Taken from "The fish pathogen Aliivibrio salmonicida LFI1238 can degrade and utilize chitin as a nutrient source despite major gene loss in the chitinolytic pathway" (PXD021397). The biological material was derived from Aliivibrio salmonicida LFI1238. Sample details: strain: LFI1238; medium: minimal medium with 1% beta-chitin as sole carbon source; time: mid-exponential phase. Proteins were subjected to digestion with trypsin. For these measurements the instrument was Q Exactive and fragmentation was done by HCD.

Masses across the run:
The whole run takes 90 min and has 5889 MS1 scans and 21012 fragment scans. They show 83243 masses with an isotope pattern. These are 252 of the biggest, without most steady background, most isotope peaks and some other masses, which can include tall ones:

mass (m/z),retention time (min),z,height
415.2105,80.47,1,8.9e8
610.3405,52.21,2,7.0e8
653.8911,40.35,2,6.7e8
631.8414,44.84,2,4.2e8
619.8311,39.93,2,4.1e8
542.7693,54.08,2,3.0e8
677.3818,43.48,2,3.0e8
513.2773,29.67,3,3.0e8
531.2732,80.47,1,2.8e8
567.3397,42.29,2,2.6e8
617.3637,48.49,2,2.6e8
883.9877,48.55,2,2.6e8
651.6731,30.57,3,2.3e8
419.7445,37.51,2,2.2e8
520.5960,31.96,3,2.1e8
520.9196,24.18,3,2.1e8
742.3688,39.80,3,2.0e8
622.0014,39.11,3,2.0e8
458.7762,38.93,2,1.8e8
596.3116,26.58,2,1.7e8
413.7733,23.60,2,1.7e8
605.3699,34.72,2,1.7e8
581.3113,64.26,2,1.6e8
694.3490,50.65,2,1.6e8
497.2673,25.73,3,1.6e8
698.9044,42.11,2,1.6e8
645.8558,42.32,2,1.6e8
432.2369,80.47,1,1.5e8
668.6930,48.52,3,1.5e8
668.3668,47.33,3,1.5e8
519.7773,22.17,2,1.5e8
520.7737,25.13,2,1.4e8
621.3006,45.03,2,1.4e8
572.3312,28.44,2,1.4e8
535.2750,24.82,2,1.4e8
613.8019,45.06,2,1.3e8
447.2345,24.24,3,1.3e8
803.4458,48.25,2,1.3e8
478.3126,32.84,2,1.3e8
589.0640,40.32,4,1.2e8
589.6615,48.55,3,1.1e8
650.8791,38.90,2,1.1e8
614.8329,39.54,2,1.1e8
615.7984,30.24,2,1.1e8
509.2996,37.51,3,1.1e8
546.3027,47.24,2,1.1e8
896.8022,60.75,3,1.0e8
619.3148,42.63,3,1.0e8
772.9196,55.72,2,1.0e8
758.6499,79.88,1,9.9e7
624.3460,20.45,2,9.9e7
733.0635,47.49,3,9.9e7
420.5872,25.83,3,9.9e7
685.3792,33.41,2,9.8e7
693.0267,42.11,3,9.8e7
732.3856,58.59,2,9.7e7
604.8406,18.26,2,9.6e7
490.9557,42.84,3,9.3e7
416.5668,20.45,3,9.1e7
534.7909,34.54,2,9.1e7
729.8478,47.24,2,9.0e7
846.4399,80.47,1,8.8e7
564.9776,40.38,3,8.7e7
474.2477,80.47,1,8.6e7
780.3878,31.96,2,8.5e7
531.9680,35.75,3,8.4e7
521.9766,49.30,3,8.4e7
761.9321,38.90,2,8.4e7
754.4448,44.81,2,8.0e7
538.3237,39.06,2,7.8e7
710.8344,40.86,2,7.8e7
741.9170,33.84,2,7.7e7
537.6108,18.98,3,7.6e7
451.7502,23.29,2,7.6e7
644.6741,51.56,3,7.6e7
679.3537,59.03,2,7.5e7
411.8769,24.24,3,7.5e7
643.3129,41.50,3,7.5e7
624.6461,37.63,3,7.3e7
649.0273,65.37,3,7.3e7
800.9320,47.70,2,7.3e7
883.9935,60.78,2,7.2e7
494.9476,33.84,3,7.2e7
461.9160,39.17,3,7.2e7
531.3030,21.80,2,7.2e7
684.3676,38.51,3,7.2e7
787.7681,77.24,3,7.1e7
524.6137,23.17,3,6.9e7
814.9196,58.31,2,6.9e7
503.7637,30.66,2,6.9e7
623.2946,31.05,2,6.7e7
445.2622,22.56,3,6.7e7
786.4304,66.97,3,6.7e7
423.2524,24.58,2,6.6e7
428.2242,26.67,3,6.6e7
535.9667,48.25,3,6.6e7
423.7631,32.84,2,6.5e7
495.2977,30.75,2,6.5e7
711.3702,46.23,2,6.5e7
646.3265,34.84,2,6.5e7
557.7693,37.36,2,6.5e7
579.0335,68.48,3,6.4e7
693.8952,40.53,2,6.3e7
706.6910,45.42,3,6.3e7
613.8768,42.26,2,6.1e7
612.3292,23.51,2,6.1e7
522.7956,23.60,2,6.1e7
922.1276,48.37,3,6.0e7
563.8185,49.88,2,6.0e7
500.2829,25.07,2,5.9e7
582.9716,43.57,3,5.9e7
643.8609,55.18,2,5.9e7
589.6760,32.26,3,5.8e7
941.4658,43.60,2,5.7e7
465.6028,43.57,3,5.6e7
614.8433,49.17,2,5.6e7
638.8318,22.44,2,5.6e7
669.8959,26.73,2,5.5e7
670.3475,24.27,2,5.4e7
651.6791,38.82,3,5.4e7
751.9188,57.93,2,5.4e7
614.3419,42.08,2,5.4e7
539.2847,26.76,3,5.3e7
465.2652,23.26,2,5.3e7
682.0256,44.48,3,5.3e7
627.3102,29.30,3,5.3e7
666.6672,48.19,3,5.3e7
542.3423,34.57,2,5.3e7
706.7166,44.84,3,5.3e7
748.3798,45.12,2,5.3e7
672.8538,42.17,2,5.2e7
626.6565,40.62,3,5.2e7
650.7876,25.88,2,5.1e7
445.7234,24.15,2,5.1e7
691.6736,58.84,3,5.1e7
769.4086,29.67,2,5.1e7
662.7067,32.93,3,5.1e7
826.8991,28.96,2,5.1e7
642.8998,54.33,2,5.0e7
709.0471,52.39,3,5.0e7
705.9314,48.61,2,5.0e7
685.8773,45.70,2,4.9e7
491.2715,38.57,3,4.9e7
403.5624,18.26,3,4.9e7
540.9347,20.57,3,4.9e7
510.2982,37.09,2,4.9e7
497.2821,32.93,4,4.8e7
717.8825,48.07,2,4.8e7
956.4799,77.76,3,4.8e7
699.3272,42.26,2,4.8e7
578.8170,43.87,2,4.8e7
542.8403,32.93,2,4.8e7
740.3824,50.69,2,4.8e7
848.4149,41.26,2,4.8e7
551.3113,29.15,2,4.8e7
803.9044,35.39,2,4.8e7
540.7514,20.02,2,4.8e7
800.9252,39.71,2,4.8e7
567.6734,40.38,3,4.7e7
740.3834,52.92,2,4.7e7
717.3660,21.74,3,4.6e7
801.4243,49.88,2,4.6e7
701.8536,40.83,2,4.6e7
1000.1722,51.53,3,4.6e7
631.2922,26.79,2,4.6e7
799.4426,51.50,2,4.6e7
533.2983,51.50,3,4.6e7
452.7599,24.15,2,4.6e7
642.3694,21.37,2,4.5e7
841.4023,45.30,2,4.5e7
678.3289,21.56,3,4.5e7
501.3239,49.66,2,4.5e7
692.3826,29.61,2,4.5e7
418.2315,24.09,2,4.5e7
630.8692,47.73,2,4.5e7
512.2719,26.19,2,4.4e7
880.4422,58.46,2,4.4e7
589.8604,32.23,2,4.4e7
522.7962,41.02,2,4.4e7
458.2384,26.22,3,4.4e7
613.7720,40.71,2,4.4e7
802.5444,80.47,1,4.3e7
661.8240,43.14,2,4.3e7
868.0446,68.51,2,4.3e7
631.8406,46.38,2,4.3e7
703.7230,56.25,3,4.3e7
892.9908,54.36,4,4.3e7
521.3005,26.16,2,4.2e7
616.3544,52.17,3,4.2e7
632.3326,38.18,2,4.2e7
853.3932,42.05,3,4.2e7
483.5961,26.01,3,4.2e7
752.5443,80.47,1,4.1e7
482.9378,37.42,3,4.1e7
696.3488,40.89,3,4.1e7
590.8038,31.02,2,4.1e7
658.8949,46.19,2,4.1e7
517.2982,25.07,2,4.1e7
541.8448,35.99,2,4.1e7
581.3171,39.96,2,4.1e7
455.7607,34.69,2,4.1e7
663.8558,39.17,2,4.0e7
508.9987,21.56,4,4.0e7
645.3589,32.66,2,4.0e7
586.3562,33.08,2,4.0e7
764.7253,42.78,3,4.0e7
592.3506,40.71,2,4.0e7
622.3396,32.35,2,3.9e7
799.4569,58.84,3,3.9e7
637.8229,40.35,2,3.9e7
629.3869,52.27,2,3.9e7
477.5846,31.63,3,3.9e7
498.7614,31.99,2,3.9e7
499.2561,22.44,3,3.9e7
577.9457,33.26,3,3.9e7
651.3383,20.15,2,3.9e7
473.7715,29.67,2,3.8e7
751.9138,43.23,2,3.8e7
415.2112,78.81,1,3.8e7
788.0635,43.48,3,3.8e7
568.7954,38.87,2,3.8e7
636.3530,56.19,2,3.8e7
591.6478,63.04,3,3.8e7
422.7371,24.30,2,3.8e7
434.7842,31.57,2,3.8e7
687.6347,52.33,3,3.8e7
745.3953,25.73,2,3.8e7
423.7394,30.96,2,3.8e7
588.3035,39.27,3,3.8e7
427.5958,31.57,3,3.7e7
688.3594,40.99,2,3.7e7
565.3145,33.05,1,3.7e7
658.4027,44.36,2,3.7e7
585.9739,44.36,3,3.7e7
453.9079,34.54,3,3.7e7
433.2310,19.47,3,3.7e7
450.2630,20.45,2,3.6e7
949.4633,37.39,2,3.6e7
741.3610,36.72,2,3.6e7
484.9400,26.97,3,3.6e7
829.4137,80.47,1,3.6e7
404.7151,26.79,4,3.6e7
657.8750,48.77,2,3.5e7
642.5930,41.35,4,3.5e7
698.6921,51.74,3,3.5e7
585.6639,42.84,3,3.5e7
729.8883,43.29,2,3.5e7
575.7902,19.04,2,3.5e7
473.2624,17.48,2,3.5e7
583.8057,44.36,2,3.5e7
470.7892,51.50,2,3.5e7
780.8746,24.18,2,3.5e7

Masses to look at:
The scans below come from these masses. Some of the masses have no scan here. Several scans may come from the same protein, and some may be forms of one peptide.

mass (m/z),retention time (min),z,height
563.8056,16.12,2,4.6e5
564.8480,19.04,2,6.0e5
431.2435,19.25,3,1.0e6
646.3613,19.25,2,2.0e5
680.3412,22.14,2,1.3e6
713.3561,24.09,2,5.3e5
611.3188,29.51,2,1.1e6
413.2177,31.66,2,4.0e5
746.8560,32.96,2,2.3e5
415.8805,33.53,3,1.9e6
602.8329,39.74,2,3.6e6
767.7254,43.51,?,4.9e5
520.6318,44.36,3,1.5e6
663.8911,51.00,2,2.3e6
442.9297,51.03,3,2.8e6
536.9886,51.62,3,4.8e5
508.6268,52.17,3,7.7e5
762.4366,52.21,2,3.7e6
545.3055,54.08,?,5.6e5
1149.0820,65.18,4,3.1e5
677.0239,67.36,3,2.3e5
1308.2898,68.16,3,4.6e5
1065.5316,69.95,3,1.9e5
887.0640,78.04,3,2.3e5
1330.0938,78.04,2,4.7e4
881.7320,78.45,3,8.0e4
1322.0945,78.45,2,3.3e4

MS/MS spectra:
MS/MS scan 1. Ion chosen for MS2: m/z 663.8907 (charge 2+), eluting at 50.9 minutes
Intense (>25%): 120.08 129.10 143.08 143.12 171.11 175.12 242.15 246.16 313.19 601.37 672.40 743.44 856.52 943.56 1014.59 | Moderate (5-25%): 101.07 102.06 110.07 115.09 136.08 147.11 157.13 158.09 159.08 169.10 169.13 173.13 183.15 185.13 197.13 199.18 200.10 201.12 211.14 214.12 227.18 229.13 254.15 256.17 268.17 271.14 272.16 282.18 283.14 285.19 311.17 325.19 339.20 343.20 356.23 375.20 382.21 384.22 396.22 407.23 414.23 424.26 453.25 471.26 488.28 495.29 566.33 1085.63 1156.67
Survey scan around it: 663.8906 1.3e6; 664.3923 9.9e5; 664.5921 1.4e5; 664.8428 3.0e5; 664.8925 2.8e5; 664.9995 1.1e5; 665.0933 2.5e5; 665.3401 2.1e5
Interpretation: GIAAASLAAILEAR
ID confidence: almost certain
Protein: CTP synthase (pyrG, B6EKL9)
Ion assignments:
102.06	E immonium
115.09	internal-AA-CO
143.08	internal-AA
143.12	a2
157.13	internal-IA-CO
158.09	y1-NH3
159.08	internal-AS
171.11	b2
173.13	internal-SL-CO
175.12	y1
185.13	internal-IA
199.18	internal-IL-CO
201.12	internal-SL
214.12	internal-AAA
227.18	internal-IL
229.13	y2-NH3
242.15	b3
246.16	y2
254.15	internal-ASL-H2O
256.17	internal-IAA
272.16	internal-ASL
285.19	a4
313.19	b4
343.20	internal-AASL
356.23	a5
375.20	y3
384.22	b5
453.25	b6-H2O
471.26	b6
488.28	y4
566.33	b7-H2O
601.37	y5
672.40	y6
743.44	y7
856.52	y8
943.56	y9
1014.59	y10
1085.63	y11
1156.67	y12

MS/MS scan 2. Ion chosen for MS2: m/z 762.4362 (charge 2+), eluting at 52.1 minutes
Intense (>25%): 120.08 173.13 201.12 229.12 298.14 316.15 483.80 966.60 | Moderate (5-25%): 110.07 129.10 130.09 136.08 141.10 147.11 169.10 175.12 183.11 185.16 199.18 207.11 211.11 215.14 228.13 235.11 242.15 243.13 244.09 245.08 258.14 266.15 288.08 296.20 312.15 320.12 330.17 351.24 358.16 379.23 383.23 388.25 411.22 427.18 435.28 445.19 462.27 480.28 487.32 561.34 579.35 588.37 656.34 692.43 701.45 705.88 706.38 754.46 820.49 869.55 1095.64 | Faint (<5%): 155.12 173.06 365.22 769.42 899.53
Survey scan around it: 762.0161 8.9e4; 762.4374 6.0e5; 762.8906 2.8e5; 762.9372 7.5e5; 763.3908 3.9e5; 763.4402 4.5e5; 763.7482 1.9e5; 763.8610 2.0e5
Interpretation: DLSLEPPAITVLQK
ID confidence: almost certain
Protein: Phosphopentomutase (deoB, B6ENG5)
Ion assignments:
129.10	y1-H2O
130.09	y1-NH3
141.10	internal-PA-CO
147.11	y1
169.10	internal-PA
201.12	a2
211.11	b2-H2O
215.14	internal-IT
229.12	b2
242.15	internal-LQ
243.13	internal-LE
258.14	y2-NH3
266.15	internal-PPA
298.14	b3-H2O
312.15	internal-SLE-H2O
316.15	b3
330.17	internal-SLE
379.23	internal-PPAI
383.23	internal-PAIT
388.25	y3
411.22	b4-H2O
435.28	y8^2
480.28	internal-PPAIT
483.80	y9^2
487.32	y4
579.35	internal-PPAITV
588.37	y5
701.45	y6
869.55	y8
966.60	y9
1095.64	y10

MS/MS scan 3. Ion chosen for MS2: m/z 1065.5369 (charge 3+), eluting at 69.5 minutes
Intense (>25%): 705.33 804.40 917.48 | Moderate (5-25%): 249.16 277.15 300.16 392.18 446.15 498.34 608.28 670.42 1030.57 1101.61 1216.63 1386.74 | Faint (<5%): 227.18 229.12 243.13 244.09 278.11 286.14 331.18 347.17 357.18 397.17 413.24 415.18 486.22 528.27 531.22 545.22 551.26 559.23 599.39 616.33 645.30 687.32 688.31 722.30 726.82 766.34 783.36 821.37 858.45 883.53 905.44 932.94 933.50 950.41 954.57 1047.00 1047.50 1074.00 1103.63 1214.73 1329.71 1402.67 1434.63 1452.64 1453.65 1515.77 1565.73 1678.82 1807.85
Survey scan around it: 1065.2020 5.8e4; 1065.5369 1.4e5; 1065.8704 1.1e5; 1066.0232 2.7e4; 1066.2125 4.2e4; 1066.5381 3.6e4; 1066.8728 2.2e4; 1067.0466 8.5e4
Interpretation: YIDSQDVESKGTEILEGLDAILVPGGFGDR as its M+1 isotope
ID confidence: almost certain
Protein: CTP synthase (pyrG, B6EKL9)
Ion assignments:
227.18	internal-IL
229.12	internal-ID
243.13	internal-EI
244.09	internal-QD
249.16	a2
277.15	b2
286.14	internal-GLD
300.16	internal-LEG
347.17	y3
357.18	internal-GLDA
392.18	b3
413.24	internal-ILEG
415.18	internal-EGLD
446.15	internal-DSQD
531.22	internal-PGGFGD
551.26	y5
608.28	y6
687.32	y7-H2O
688.31	y7-NH3
705.33	y7
722.30	b6
726.82	b13^2
783.36	b14^2
804.40	y8
821.37	b7
917.48	y9
932.94	b17^2
950.41	b8
1030.57	y10
1047.00	b19^2
1047.50	b19^2 M+1
1074.00	b20-NH3^2
1101.61	y11
1216.63	y12
1329.71	y13
1386.74	y14
1434.63	b13-H2O
1452.64	b13
1453.65	b13 M+1
1515.77	y15
1565.73	b14
1678.82	b15
1807.85	b16

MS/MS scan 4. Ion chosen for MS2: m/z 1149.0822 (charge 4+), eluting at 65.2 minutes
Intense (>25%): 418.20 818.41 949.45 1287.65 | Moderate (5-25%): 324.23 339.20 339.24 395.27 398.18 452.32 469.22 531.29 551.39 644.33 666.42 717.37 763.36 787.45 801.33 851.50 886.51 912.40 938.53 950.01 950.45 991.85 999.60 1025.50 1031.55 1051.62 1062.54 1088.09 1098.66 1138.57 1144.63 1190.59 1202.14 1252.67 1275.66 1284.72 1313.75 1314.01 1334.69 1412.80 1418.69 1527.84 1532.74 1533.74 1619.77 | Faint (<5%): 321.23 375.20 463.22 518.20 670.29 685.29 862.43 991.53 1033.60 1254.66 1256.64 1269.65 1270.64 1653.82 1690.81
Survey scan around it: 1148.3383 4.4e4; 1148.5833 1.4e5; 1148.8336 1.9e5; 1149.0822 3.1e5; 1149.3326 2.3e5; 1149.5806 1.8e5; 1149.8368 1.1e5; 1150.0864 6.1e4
Interpretation: unassigned

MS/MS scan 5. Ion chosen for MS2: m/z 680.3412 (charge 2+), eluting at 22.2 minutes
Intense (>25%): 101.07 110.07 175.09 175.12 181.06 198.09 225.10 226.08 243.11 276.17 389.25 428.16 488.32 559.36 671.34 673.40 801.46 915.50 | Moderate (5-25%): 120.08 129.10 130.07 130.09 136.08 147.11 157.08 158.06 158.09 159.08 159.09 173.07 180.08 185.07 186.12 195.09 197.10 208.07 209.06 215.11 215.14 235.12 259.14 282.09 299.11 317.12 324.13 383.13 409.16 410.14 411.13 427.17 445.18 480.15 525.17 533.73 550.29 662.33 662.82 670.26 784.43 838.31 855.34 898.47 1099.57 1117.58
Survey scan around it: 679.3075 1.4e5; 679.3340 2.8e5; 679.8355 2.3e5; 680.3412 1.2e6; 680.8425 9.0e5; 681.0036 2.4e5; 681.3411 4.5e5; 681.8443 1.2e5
Interpretation: unidentified

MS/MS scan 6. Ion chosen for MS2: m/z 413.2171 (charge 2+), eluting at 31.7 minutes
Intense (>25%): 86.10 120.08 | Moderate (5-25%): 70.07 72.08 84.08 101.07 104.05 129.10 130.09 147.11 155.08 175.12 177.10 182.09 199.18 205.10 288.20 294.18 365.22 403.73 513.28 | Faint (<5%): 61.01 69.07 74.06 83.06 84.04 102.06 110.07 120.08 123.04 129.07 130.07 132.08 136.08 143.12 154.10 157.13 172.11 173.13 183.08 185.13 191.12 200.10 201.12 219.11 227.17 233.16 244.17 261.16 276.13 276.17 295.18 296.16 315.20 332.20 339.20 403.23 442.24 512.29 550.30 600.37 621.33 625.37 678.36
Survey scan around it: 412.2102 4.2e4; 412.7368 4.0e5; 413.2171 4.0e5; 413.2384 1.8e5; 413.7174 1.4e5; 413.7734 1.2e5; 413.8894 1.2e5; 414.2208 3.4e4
Interpretation: FGAFDIR
ID confidence: almost certain
Protein: Signal transduction protein, histidine kinase (VSAL_II0504, B6ERC5)
Ion assignments:
86.10	L/I immonium
101.07	internal-GA-CO
120.08	F immonium
129.07	internal-GA
175.12	y1
177.10	a2
191.12	internal-AF-CO
205.10	b2
219.11	internal-AF
276.13	b3
288.20	y2
403.23	y3
550.30	y4
621.33	y5
678.36	y6

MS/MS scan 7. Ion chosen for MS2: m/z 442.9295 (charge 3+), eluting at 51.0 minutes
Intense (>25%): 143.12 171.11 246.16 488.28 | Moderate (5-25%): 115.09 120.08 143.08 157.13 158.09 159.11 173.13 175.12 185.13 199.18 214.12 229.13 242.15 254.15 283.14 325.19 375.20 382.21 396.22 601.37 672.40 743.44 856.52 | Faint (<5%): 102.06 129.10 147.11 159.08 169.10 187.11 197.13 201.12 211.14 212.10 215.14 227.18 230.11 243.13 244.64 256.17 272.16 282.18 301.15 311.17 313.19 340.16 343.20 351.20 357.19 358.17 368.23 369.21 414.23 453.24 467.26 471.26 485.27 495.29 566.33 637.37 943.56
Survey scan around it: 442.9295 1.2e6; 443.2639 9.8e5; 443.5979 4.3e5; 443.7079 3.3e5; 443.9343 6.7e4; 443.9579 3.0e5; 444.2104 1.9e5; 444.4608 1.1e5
Same neutral mass as scan 1, in a different charge state and at about the same time. Shared peaks include scan 1's y2, y3, y4, y5, y6, y7, y8 and y9.
Interpretation: GIAAASLAAILEAR
ID confidence: almost certain
Protein: CTP synthase (pyrG, B6EKL9)
Ion assignments:
102.06	E immonium
115.09	internal-AA-CO
143.08	internal-AA
143.12	a2
157.13	internal-IA-CO
158.09	y1-NH3
159.08	internal-AS
171.11	b2
173.13	internal-SL-CO
175.12	y1
185.13	internal-IA
199.18	internal-IL-CO
201.12	internal-SL
212.10	internal-AAS-H2O
214.12	internal-AAA
215.14	internal-LE-CO
227.18	internal-IL
229.13	y2-NH3
230.11	internal-AAS
242.15	b3
243.13	internal-LE
244.64	y4^2
246.16	y2
254.15	internal-ASL-H2O
256.17	internal-IAA
272.16	internal-ASL
301.15	internal-AAAS
313.19	b4
343.20	internal-AASL
357.19	y3-H2O
358.17	y3-NH3
375.20	y3
453.24	b6-H2O
471.26	b6
488.28	y4
566.33	b7-H2O
601.37	y5
637.37	b8-H2O
672.40	y6
743.44	y7
856.52	y8
943.56	y9

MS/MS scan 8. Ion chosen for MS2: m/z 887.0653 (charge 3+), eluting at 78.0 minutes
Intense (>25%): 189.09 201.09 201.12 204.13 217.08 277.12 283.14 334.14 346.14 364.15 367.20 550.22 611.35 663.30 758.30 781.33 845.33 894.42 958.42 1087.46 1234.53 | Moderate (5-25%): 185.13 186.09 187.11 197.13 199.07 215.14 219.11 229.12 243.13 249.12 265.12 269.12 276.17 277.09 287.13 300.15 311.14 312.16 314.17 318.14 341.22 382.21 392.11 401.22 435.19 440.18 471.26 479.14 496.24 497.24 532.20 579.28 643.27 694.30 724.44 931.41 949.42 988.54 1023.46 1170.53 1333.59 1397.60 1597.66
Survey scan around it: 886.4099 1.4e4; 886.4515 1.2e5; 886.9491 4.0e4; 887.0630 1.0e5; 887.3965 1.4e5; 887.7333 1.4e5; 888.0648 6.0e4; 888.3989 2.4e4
Interpretation: DTFADIGQTLAEYFEISDM(ox)EYGK
ID confidence: almost certain
Protein: Phosphopentomutase (deoB, B6ENG5)
Ion assignments:
185.13	internal-LA
186.09	internal-GQ
187.11	y2-NH3
189.09	a2
197.13	internal-TL-H2O
199.07	b2-H2O
201.09	internal-AE
201.12	internal-IS
204.13	y2
215.14	internal-TL
217.08	b2
219.11	internal-FA
229.12	internal-DI
243.13	internal-EI
249.12	internal-TF
269.12	internal-GQT-H2O
277.09	internal-M(ox)E
277.12	internal-FE
283.14	internal-YF-CO
287.13	internal-GQT
300.15	internal-ADI
311.14	internal-YF
314.17	internal-LAE
334.14	internal-FAD
346.14	b3-H2O
364.15	b3
367.20	y3
392.11	internal-DM(ox)E
435.19	b4
440.18	internal-EYF
479.14	internal-SDM(ox)E
496.24	y4
532.20	b5-H2O
550.22	b5
579.28	y5-CH4SO
643.27	y5
663.30	b6
694.30	y6-CH4SO
758.30	y6
781.33	y7-CH4SO
845.33	y7
894.42	y8-CH4SO
931.41	b9-H2O
949.42	b9
958.42	y8
1023.46	y9-CH4SO
1087.46	y9
1170.53	y10-CH4SO
1234.53	y10
1333.59	y11-CH4SO
1397.60	y11
1597.66	y13

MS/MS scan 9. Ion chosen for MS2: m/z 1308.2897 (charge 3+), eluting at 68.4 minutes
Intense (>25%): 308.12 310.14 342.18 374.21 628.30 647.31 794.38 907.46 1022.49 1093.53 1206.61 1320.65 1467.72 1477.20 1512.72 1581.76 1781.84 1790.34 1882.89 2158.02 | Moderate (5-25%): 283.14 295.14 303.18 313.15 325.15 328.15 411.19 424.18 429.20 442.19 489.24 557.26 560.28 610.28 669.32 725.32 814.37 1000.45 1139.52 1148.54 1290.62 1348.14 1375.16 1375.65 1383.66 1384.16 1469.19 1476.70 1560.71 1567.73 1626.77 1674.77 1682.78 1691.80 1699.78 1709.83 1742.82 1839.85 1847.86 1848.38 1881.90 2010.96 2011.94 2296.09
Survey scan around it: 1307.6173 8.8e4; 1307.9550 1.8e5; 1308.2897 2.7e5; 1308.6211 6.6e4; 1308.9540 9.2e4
Interpretation: no confident match
Seems to contain ions of: NINPTETQAWADLTAHFETAQNFNLADLFSADAQR [z=3] - y2 303.18, b3 342.18, y3 374.21, y4 489.24, y5 560.28, y6 647.31, b6 669.32, y7 794.38, y8 907.46, y9 1022.49, y10 1093.53, y11 1206.61, y12 1320.65, y13 1467.72, y14 1581.76, b15 1626.77, y15 1709.83, y17 1881.90, y18 2010.96, y19 2158.02

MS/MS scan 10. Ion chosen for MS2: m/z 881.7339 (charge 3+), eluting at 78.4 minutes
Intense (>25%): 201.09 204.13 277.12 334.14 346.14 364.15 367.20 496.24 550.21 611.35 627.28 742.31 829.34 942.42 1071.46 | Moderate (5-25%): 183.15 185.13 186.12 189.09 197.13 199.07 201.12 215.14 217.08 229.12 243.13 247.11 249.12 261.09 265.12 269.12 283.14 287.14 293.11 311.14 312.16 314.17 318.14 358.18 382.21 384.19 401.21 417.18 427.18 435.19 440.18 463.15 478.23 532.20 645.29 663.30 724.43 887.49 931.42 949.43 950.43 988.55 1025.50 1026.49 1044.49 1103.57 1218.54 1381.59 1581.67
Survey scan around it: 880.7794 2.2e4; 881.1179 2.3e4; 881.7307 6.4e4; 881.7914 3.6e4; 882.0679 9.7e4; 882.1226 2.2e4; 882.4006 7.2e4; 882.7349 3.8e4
Compared with scan 8, the neutral mass is about 15.99 Da lighter. Recurring here: scan 8's b3, b4, b5, b6, b9, y2, y3 and y4. Shifted by that mass: that scan's y5 to 627.28, y6 to 742.31, y7 to 829.34, y8 to 942.42, y9 to 1071.46.
Interpretation: DTFADIGQTLAEYFEISDMEYGK
ID confidence: almost certain
Protein: Phosphopentomutase (deoB, B6ENG5)
Ion assignments:
185.13	internal-LA
186.12	y2-H2O
189.09	a2
197.13	internal-TL-H2O
199.07	b2-H2O
201.09	internal-AE
201.12	internal-IS
204.13	y2
215.14	internal-TL
217.08	b2
229.12	internal-DI
243.13	internal-EI
249.12	internal-TF
261.09	internal-ME
265.12	internal-EY-CO
269.12	internal-GQT-H2O
277.12	internal-FE
283.14	internal-YF-CO
287.14	internal-GQT
293.11	internal-EY
311.14	internal-YF
314.17	internal-LAE
334.14	internal-FAD
346.14	b3-H2O
364.15	b3
367.20	y3
417.18	b4-H2O
435.19	b4
440.18	internal-EYF
463.15	internal-SDME
478.23	y4-H2O
496.24	y4
532.20	b5-H2O
550.21	b5
627.28	y5
645.29	b6-H2O
663.30	b6
742.31	y6
829.34	y7
931.42	b9-H2O
942.42	y8
949.43	b9
1044.49	b10-H2O
1071.46	y9
1218.54	y10
1381.59	y11
1581.67	y13

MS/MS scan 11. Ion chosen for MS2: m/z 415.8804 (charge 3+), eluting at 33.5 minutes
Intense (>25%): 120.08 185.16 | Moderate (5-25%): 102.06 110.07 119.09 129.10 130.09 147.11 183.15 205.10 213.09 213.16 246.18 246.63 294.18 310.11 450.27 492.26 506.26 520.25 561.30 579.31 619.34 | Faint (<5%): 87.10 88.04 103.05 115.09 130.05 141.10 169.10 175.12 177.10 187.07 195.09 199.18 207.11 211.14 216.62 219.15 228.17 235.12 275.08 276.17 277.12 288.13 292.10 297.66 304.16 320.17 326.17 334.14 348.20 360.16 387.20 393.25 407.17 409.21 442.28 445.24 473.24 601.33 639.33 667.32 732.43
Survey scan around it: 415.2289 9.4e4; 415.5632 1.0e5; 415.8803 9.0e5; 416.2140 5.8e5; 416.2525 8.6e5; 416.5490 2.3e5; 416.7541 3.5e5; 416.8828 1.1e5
Interpretation: DGHPLFEGFVK
ID confidence: almost certain
Protein: CTP synthase (pyrG, B6EKL9)
Ion assignments:
88.04	a1
102.06	E immonium
110.07	H immonium
120.08	F immonium
129.10	y1-H2O
130.09	y1-NH3
147.11	y1
177.10	internal-GF-CO
183.15	internal-PL-CO
187.07	internal-EG
195.09	internal-GH
205.10	internal-GF
211.14	internal-PL
228.17	y2-H2O
235.12	internal-HP
246.18	y2
277.12	internal-FE
292.10	b3-H2O
304.16	internal-GFV
310.11	b3
334.14	internal-FEG
348.20	internal-HPL
393.25	y3
407.17	b4
450.27	y4
492.26	a5
520.25	b5
561.30	y5-H2O
579.31	y5
639.33	a6
667.32	b6
Probably co-isolated: VILPDFK [z=2] - b2 213.16, y2 294.18, y3 409.21, y4 506.26, y5 619.34, y6 732.43

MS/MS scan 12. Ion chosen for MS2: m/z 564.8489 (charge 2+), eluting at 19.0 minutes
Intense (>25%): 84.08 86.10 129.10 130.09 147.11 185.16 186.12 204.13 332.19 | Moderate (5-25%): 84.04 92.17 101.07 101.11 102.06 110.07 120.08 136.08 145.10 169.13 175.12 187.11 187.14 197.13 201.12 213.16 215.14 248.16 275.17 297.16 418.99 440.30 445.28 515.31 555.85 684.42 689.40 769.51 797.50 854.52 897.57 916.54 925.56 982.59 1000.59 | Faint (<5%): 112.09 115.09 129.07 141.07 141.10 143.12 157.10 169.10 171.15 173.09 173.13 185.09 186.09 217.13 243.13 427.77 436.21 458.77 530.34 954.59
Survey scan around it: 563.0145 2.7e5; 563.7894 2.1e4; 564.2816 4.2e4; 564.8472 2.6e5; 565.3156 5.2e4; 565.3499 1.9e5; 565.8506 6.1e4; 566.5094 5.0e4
Interpretation: VIARPFIGAGK
ID confidence: almost certain
Protein: Phosphopentomutase (deoB, B6ENG5)
Ion assignments:
84.08	K-NH3 immonium
86.10	L/I immonium
101.07	internal-GA-CO
101.11	K immonium
112.09	R-NH3 immonium
120.08	F immonium
129.07	internal-GA
129.10	y1-H2O
130.09	y1-NH3
147.11	y1
185.16	a2
186.09	internal-GAG
186.12	y2-H2O
187.11	y2-NH3
204.13	y2
213.16	b2
275.17	y3
332.19	y4
427.77	b8^2
440.30	b4
445.28	y5
458.77	y9^2
515.31	y10^2
555.85	precursor-H2O^2
684.42	b6
689.40	y7
769.51	a7
797.50	b7
854.52	b8
897.57	a9
916.54	y9
925.56	b9
954.59	a10
982.59	b10

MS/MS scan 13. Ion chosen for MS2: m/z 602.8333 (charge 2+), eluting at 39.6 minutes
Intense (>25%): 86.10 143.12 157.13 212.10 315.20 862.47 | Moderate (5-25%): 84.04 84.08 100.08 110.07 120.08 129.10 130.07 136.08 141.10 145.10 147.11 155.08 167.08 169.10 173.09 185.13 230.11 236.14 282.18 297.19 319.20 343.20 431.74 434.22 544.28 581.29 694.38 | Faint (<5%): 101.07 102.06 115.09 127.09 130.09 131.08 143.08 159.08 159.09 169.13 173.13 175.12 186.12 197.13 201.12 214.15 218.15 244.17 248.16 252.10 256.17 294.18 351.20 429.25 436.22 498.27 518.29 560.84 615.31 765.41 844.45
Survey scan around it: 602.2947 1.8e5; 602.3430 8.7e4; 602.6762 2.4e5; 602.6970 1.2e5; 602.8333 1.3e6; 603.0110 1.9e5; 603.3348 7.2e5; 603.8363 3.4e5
Interpretation: ATGIPALFDATK
ID confidence: almost certain
Protein: Phosphopentomutase (deoB, B6ENG5)
Ion assignments:
84.08	K-NH3 immonium
86.10	L/I immonium
120.08	F immonium
129.10	y1-H2O
130.09	y1-NH3
131.08	internal-TG-CO
141.10	internal-PA-CO
145.10	a2
147.11	y1
155.08	b2-H2O
157.13	internal-AL-CO
159.08	internal-TG
169.10	internal-PA
173.09	b2
185.13	internal-AL
212.10	b3-H2O
230.11	b3
248.16	y2
282.18	internal-IPA
315.20	a4
319.20	y3
343.20	b4
429.25	internal-PALF
431.74	y8^2
434.22	y4
544.28	internal-PALFD
581.29	y5
615.31	internal-PALFDA
694.38	y6
765.41	y7
844.45	y8-H2O
862.47	y8

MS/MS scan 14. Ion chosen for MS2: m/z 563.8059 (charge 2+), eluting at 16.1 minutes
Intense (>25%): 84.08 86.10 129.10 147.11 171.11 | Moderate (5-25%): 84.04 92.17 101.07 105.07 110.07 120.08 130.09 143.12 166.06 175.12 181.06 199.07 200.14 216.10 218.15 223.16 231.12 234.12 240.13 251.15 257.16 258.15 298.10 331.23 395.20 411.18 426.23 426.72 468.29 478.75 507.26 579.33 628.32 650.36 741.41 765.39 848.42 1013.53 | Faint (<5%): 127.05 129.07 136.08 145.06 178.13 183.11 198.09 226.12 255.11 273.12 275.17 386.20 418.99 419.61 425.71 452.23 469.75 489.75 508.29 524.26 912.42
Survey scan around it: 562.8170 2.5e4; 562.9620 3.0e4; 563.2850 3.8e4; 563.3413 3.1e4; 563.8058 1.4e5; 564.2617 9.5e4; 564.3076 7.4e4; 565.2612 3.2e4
Interpretation: LGSQLC(cam)HLAK
ID confidence: almost certain
Protein: CTP synthase (pyrG, B6EKL9)
Ion assignments:
84.04	Q-NH3 immonium
84.08	K-NH3 immonium
86.10	L/I immonium
101.07	Q immonium
110.07	H immonium
127.05	internal-GS-H2O
129.10	y1-H2O
130.09	y1-NH3
143.12	a2
145.06	internal-GS
147.11	y1
171.11	b2
198.09	internal-SQ-H2O
200.14	y2-H2O
216.10	internal-SQ
218.15	y2
223.16	internal-HL-CO
240.13	b3-H2O
251.15	internal-HL
255.11	internal-GSQ-H2O
258.15	b3
273.12	internal-GSQ
298.10	internal-C(cam)H
331.23	y3
386.20	b4
411.18	internal-LC(cam)H
426.72	y7-NH3^2
468.29	y4
469.75	y8-H2O^2
478.75	y8^2
507.26	y9^2
524.26	internal-LC(cam)HL
628.32	y5
741.41	y6
1013.53	y9

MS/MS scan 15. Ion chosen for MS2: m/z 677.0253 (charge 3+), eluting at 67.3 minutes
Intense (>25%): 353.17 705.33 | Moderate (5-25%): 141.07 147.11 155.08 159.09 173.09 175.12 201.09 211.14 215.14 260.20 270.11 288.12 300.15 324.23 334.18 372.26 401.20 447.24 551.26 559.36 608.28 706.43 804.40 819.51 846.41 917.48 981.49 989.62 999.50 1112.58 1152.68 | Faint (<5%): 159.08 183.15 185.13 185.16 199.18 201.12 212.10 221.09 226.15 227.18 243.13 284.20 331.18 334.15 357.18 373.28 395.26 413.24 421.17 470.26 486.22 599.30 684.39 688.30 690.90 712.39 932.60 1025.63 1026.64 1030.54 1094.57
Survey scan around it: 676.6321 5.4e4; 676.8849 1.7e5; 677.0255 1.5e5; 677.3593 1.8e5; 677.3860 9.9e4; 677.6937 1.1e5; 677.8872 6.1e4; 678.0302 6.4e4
Interpretation: GTEILEGLDAILVPGGFGDR
ID confidence: almost certain
Protein: CTP synthase (pyrG, B6EKL9)
Ion assignments:
141.07	b2-H2O
155.08	internal-PG
159.08	b2
175.12	y1
185.13	internal-AI
199.18	internal-IL-CO
212.10	internal-PGG
215.14	internal-EI-CO
227.18	internal-IL
243.13	internal-EI
270.11	b3-H2O
288.12	b3
300.15	internal-LEG
353.17	y7^2
357.18	internal-GLDA
401.20	b4
413.24	internal-ILEG
551.26	y5
608.28	y6
688.30	y7-NH3
705.33	y7
804.40	y8
917.48	y9
981.49	b10-H2O
999.50	b10
1094.57	b11-H2O
1112.58	b11
Probably co-isolated: AEYGLLFWLLK [z=2] - y1 147.11, b2 201.09, y2 260.20, y3 373.28, b4 421.17, y4 559.36, y5 706.43, y6 819.51, y7 932.60, y8 989.62, y9 1152.68

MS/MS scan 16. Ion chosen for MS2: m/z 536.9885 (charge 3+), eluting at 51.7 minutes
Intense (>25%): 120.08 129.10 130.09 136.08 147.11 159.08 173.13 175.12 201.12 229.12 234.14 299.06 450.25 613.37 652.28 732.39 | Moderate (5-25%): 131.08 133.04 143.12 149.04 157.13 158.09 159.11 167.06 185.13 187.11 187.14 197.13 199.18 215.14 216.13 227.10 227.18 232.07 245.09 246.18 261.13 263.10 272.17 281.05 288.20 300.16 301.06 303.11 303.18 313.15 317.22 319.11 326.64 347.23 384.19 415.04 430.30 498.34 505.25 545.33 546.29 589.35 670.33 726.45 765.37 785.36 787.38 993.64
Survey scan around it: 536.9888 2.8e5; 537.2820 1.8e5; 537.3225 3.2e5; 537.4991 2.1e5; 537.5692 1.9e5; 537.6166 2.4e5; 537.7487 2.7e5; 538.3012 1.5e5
Interpretation: LSC(cam)AALGHLLLLISK
ID confidence: highly likely
Protein: Signal transduction protein, histidine kinase (VSAL_II0504, B6ERC5)
Ion assignments:
129.10	y1-H2O
130.09	y1-NH3
133.04	C(cam) immonium
147.11	y1
173.13	a2
201.12	b2
216.13	y2-H2O
234.14	y2
347.23	y3
993.64	y9
Probably co-isolated: DSIKDDIVIDLLPR [z=3] - y1 175.12, y2 272.17, y4 498.34, y5 613.37, y6 726.45, b7 787.38

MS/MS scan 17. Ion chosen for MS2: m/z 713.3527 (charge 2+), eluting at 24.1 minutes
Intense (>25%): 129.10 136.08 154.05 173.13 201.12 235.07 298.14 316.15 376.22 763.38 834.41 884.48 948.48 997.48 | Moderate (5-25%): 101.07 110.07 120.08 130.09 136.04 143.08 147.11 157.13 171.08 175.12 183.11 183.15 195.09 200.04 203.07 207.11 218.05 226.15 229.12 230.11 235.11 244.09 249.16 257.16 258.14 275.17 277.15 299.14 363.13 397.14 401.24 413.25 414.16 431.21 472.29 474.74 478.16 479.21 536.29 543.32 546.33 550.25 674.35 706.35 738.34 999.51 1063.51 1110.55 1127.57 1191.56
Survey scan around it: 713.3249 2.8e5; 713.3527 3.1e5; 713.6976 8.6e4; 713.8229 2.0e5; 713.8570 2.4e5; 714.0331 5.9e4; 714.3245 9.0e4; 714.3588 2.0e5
Interpretation: ISDIYAGC(cam)GITQK
ID confidence: almost certain
Protein: Phosphopentomutase (deoB, B6ENG5)
Ion assignments:
101.07	Q immonium
129.10	y1-H2O
130.09	y1-NH3
136.08	Y immonium
147.11	y1
173.13	a2
183.11	b2-H2O
201.12	b2
203.07	internal-SD
207.11	internal-YA-CO
229.12	internal-DI
230.11	internal-TQ
235.11	internal-YA
249.16	internal-IY-CO
257.16	y2-H2O
258.14	y2-NH3
275.17	y2
277.15	internal-IY
298.14	b3-H2O
316.15	b3
376.22	y3
479.21	internal-SDIY
546.33	y5
706.35	y6
763.38	y7
834.41	y8
997.48	y9
1110.55	y10
Probably co-isolated: SM(ox)QDPISDM(ox)LTR [z=2] - y1 175.12, b2 235.07, b3 363.13, b4 478.16, y4 536.29, y6 738.34, y8 948.48, y9 1063.51, y10 1191.56

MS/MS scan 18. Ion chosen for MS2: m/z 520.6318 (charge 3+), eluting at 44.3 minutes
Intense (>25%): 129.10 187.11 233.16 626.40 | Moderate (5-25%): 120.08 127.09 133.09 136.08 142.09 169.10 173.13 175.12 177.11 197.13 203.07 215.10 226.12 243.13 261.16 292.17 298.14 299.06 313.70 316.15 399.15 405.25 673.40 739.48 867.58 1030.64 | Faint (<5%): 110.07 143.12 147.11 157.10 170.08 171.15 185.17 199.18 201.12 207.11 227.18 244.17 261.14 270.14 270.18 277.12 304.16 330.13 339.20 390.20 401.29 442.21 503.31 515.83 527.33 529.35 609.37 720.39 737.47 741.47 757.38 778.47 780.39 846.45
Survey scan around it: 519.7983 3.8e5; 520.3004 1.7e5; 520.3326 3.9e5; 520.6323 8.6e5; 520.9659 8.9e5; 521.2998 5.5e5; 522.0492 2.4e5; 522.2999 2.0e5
Interpretation: DVDSIYKIPQLIR
ID confidence: almost certain
Protein: CTP synthase (pyrG, B6EKL9)
Ion assignments:
136.08	Y immonium
173.13	internal-SI-CO
175.12	y1
187.11	a2
199.18	internal-LI-CO
201.12	internal-SI
203.07	internal-DS
215.10	b2
226.12	internal-PQ
227.18	internal-LI
292.17	internal-YK
298.14	internal-DSI-H2O
313.70	y5^2
316.15	internal-DSI
330.13	b3
339.20	internal-IPQ
399.15	b4-H2O
401.29	y3
405.25	internal-IYK
515.83	y8^2
529.35	y4
609.37	y5-NH3
626.40	y5
673.40	y11^2
739.48	y6
867.58	y7
1030.64	y8

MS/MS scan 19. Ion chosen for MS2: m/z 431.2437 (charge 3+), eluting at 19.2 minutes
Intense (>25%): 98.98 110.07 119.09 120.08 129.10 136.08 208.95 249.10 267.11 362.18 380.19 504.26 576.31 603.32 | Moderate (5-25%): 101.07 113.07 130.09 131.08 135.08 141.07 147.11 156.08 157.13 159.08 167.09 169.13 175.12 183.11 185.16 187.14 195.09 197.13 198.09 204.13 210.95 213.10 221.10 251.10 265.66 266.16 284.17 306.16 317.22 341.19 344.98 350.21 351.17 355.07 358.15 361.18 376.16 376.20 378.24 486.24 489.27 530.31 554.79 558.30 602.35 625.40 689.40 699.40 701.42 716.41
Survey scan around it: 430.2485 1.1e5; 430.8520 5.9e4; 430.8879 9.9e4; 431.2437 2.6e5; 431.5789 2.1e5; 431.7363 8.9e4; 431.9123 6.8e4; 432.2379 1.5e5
Interpretation: EHIPVLVYGHK
ID confidence: almost certain
Protein: Phosphopentomutase (deoB, B6ENG5)
Ion assignments:
110.07	H immonium
129.10	y1-H2O
130.09	y1-NH3
136.08	Y immonium
147.11	y1
249.10	b2-H2O
266.16	y2-H2O
267.11	b2
284.17	y2
341.19	y3
358.15	internal-YGH
362.18	b3-H2O
380.19	b3
486.24	y4-H2O
504.26	y4
558.30	b5-H2O
576.31	b5
603.32	y5
689.40	b6
716.41	y6

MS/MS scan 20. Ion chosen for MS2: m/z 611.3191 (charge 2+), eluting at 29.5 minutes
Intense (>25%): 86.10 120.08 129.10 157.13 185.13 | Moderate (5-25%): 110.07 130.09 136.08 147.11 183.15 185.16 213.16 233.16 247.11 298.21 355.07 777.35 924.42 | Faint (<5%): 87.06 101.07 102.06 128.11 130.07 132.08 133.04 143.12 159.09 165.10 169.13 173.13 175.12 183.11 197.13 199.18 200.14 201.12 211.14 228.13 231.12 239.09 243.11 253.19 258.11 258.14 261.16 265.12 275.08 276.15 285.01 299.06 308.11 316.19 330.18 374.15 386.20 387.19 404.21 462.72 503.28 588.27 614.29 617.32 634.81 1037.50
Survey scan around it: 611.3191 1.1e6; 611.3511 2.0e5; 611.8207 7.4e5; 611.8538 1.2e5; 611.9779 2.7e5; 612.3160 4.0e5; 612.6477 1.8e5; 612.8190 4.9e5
Interpretation: IALFC(cam)NVQEK
ID confidence: almost certain
Protein: CTP synthase (pyrG, B6EKL9)
Ion assignments:
86.10	L/I immonium
87.06	N immonium
101.07	Q immonium
102.06	E immonium
120.08	F immonium
129.10	y1-H2O
130.09	y1-NH3
133.04	C(cam) immonium
147.11	y1
157.13	a2
185.13	b2
200.14	internal-VQ-CO
228.13	internal-VQ
233.16	internal-LF-CO
258.11	internal-QE
258.14	y2-H2O
261.16	internal-LF
275.08	internal-C(cam)N
276.15	y2
298.21	b3
308.11	internal-FC(cam)
374.15	internal-C(cam)NV
386.20	y3-H2O
387.19	y3-NH3
404.21	y3
462.72	y7^2
503.28	y4
617.32	y5
777.35	y6
924.42	y7
1037.50	y8

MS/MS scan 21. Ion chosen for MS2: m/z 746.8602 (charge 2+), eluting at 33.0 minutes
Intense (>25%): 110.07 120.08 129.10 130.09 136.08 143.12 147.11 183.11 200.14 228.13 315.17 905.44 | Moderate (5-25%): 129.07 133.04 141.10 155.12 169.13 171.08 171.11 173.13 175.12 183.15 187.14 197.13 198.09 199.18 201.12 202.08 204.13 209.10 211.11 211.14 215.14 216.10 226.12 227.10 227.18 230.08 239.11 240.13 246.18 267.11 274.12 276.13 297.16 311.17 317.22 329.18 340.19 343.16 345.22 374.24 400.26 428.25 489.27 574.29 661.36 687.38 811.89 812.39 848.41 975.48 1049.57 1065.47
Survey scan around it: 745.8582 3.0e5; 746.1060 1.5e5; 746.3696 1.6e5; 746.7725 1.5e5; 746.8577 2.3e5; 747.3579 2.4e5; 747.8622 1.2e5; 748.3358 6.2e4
Interpretation: LSNLC(cam)GPFDDNIK
ID confidence: almost certain
Protein: PhoH-like protein (VSAL_I0995, B6EIN7)
Ion assignments:
120.08	F immonium
129.10	y1-H2O
130.09	y1-NH3
133.04	C(cam) immonium
147.11	y1
173.13	a2
183.11	b2-H2O
201.12	b2
297.16	b3-H2O
315.17	b3
343.16	internal-DNI
374.24	y3
400.26	a4
428.25	b4
489.27	y4
848.41	y7
905.44	y8
1065.47	y9

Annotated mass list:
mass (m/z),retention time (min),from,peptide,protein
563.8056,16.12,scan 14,LGSQLC(cam)HLAK,pyrG
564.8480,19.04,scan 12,VIARPFIGAGK,deoB
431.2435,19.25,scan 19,EHIPVLVYGHK,deoB
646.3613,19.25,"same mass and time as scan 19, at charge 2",EHIPVLVYGHK,deoB
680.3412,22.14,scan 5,unknown,-
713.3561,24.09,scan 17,ISDIYAGC(cam)GITQK,deoB
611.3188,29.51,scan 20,IALFC(cam)NVQEK,pyrG
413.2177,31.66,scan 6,FGAFDIR,"Signal transduction protein, histidine kinase (B6ERC5)"
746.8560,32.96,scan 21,LSNLC(cam)GPFDDNIK,PhoH-like protein (B6EIN7)
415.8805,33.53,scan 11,DGHPLFEGFVK,pyrG
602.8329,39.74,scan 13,ATGIPALFDATK,deoB
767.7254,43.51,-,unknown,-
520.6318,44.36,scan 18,DVDSIYKIPQLIR,pyrG
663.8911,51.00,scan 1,GIAAASLAAILEAR,pyrG
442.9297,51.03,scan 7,GIAAASLAAILEAR,pyrG
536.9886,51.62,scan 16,LSC(cam)AALGHLLLLISK,"Signal transduction protein, histidine kinase (B6ERC5)"
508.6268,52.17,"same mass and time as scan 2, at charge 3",DLSLEPPAITVLQK,deoB
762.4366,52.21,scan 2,DLSLEPPAITVLQK,deoB
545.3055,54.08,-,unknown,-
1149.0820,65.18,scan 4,unknown,-
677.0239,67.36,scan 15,GTEILEGLDAILVPGGFGDR,pyrG
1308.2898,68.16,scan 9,unknown,-
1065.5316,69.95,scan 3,YIDSQDVESKGTEILEGLDAILVPGGFGDR as its M+1 isotope,pyrG
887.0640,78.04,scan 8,DTFADIGQTLAEYFEISDM(ox)EYGK,deoB
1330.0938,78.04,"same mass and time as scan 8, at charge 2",DTFADIGQTLAEYFEISDM(ox)EYGK,deoB
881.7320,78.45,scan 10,DTFADIGQTLAEYFEISDMEYGK,deoB
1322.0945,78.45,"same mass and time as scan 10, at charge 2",DTFADIGQTLAEYFEISDMEYGK,deoB

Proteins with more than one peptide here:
- Scans 1, 3, 7, 11, 14, 15, 18 and 20: 7 peptides of CTP synthase (pyrG, B6EKL9). These scans cover residues 19-32, 224-233, 240-252, 327-356, 441-450 and 524-534 of its 546 residues.
- Scans 2, 8, 10, 12, 13, 17 and 19: 6 peptides of Phosphopentomutase (deoB, B6ENG5). These scans cover residues 210-220, 231-244, 259-271, 274-285, 361-371 and 381-403 of its 406 residues.
- Scans 6 and 16: 2 peptides of Signal transduction protein, histidine kinase (VSAL_II0504, B6ERC5). These scans cover residues 110-124 and 382-388 of its 997 residues.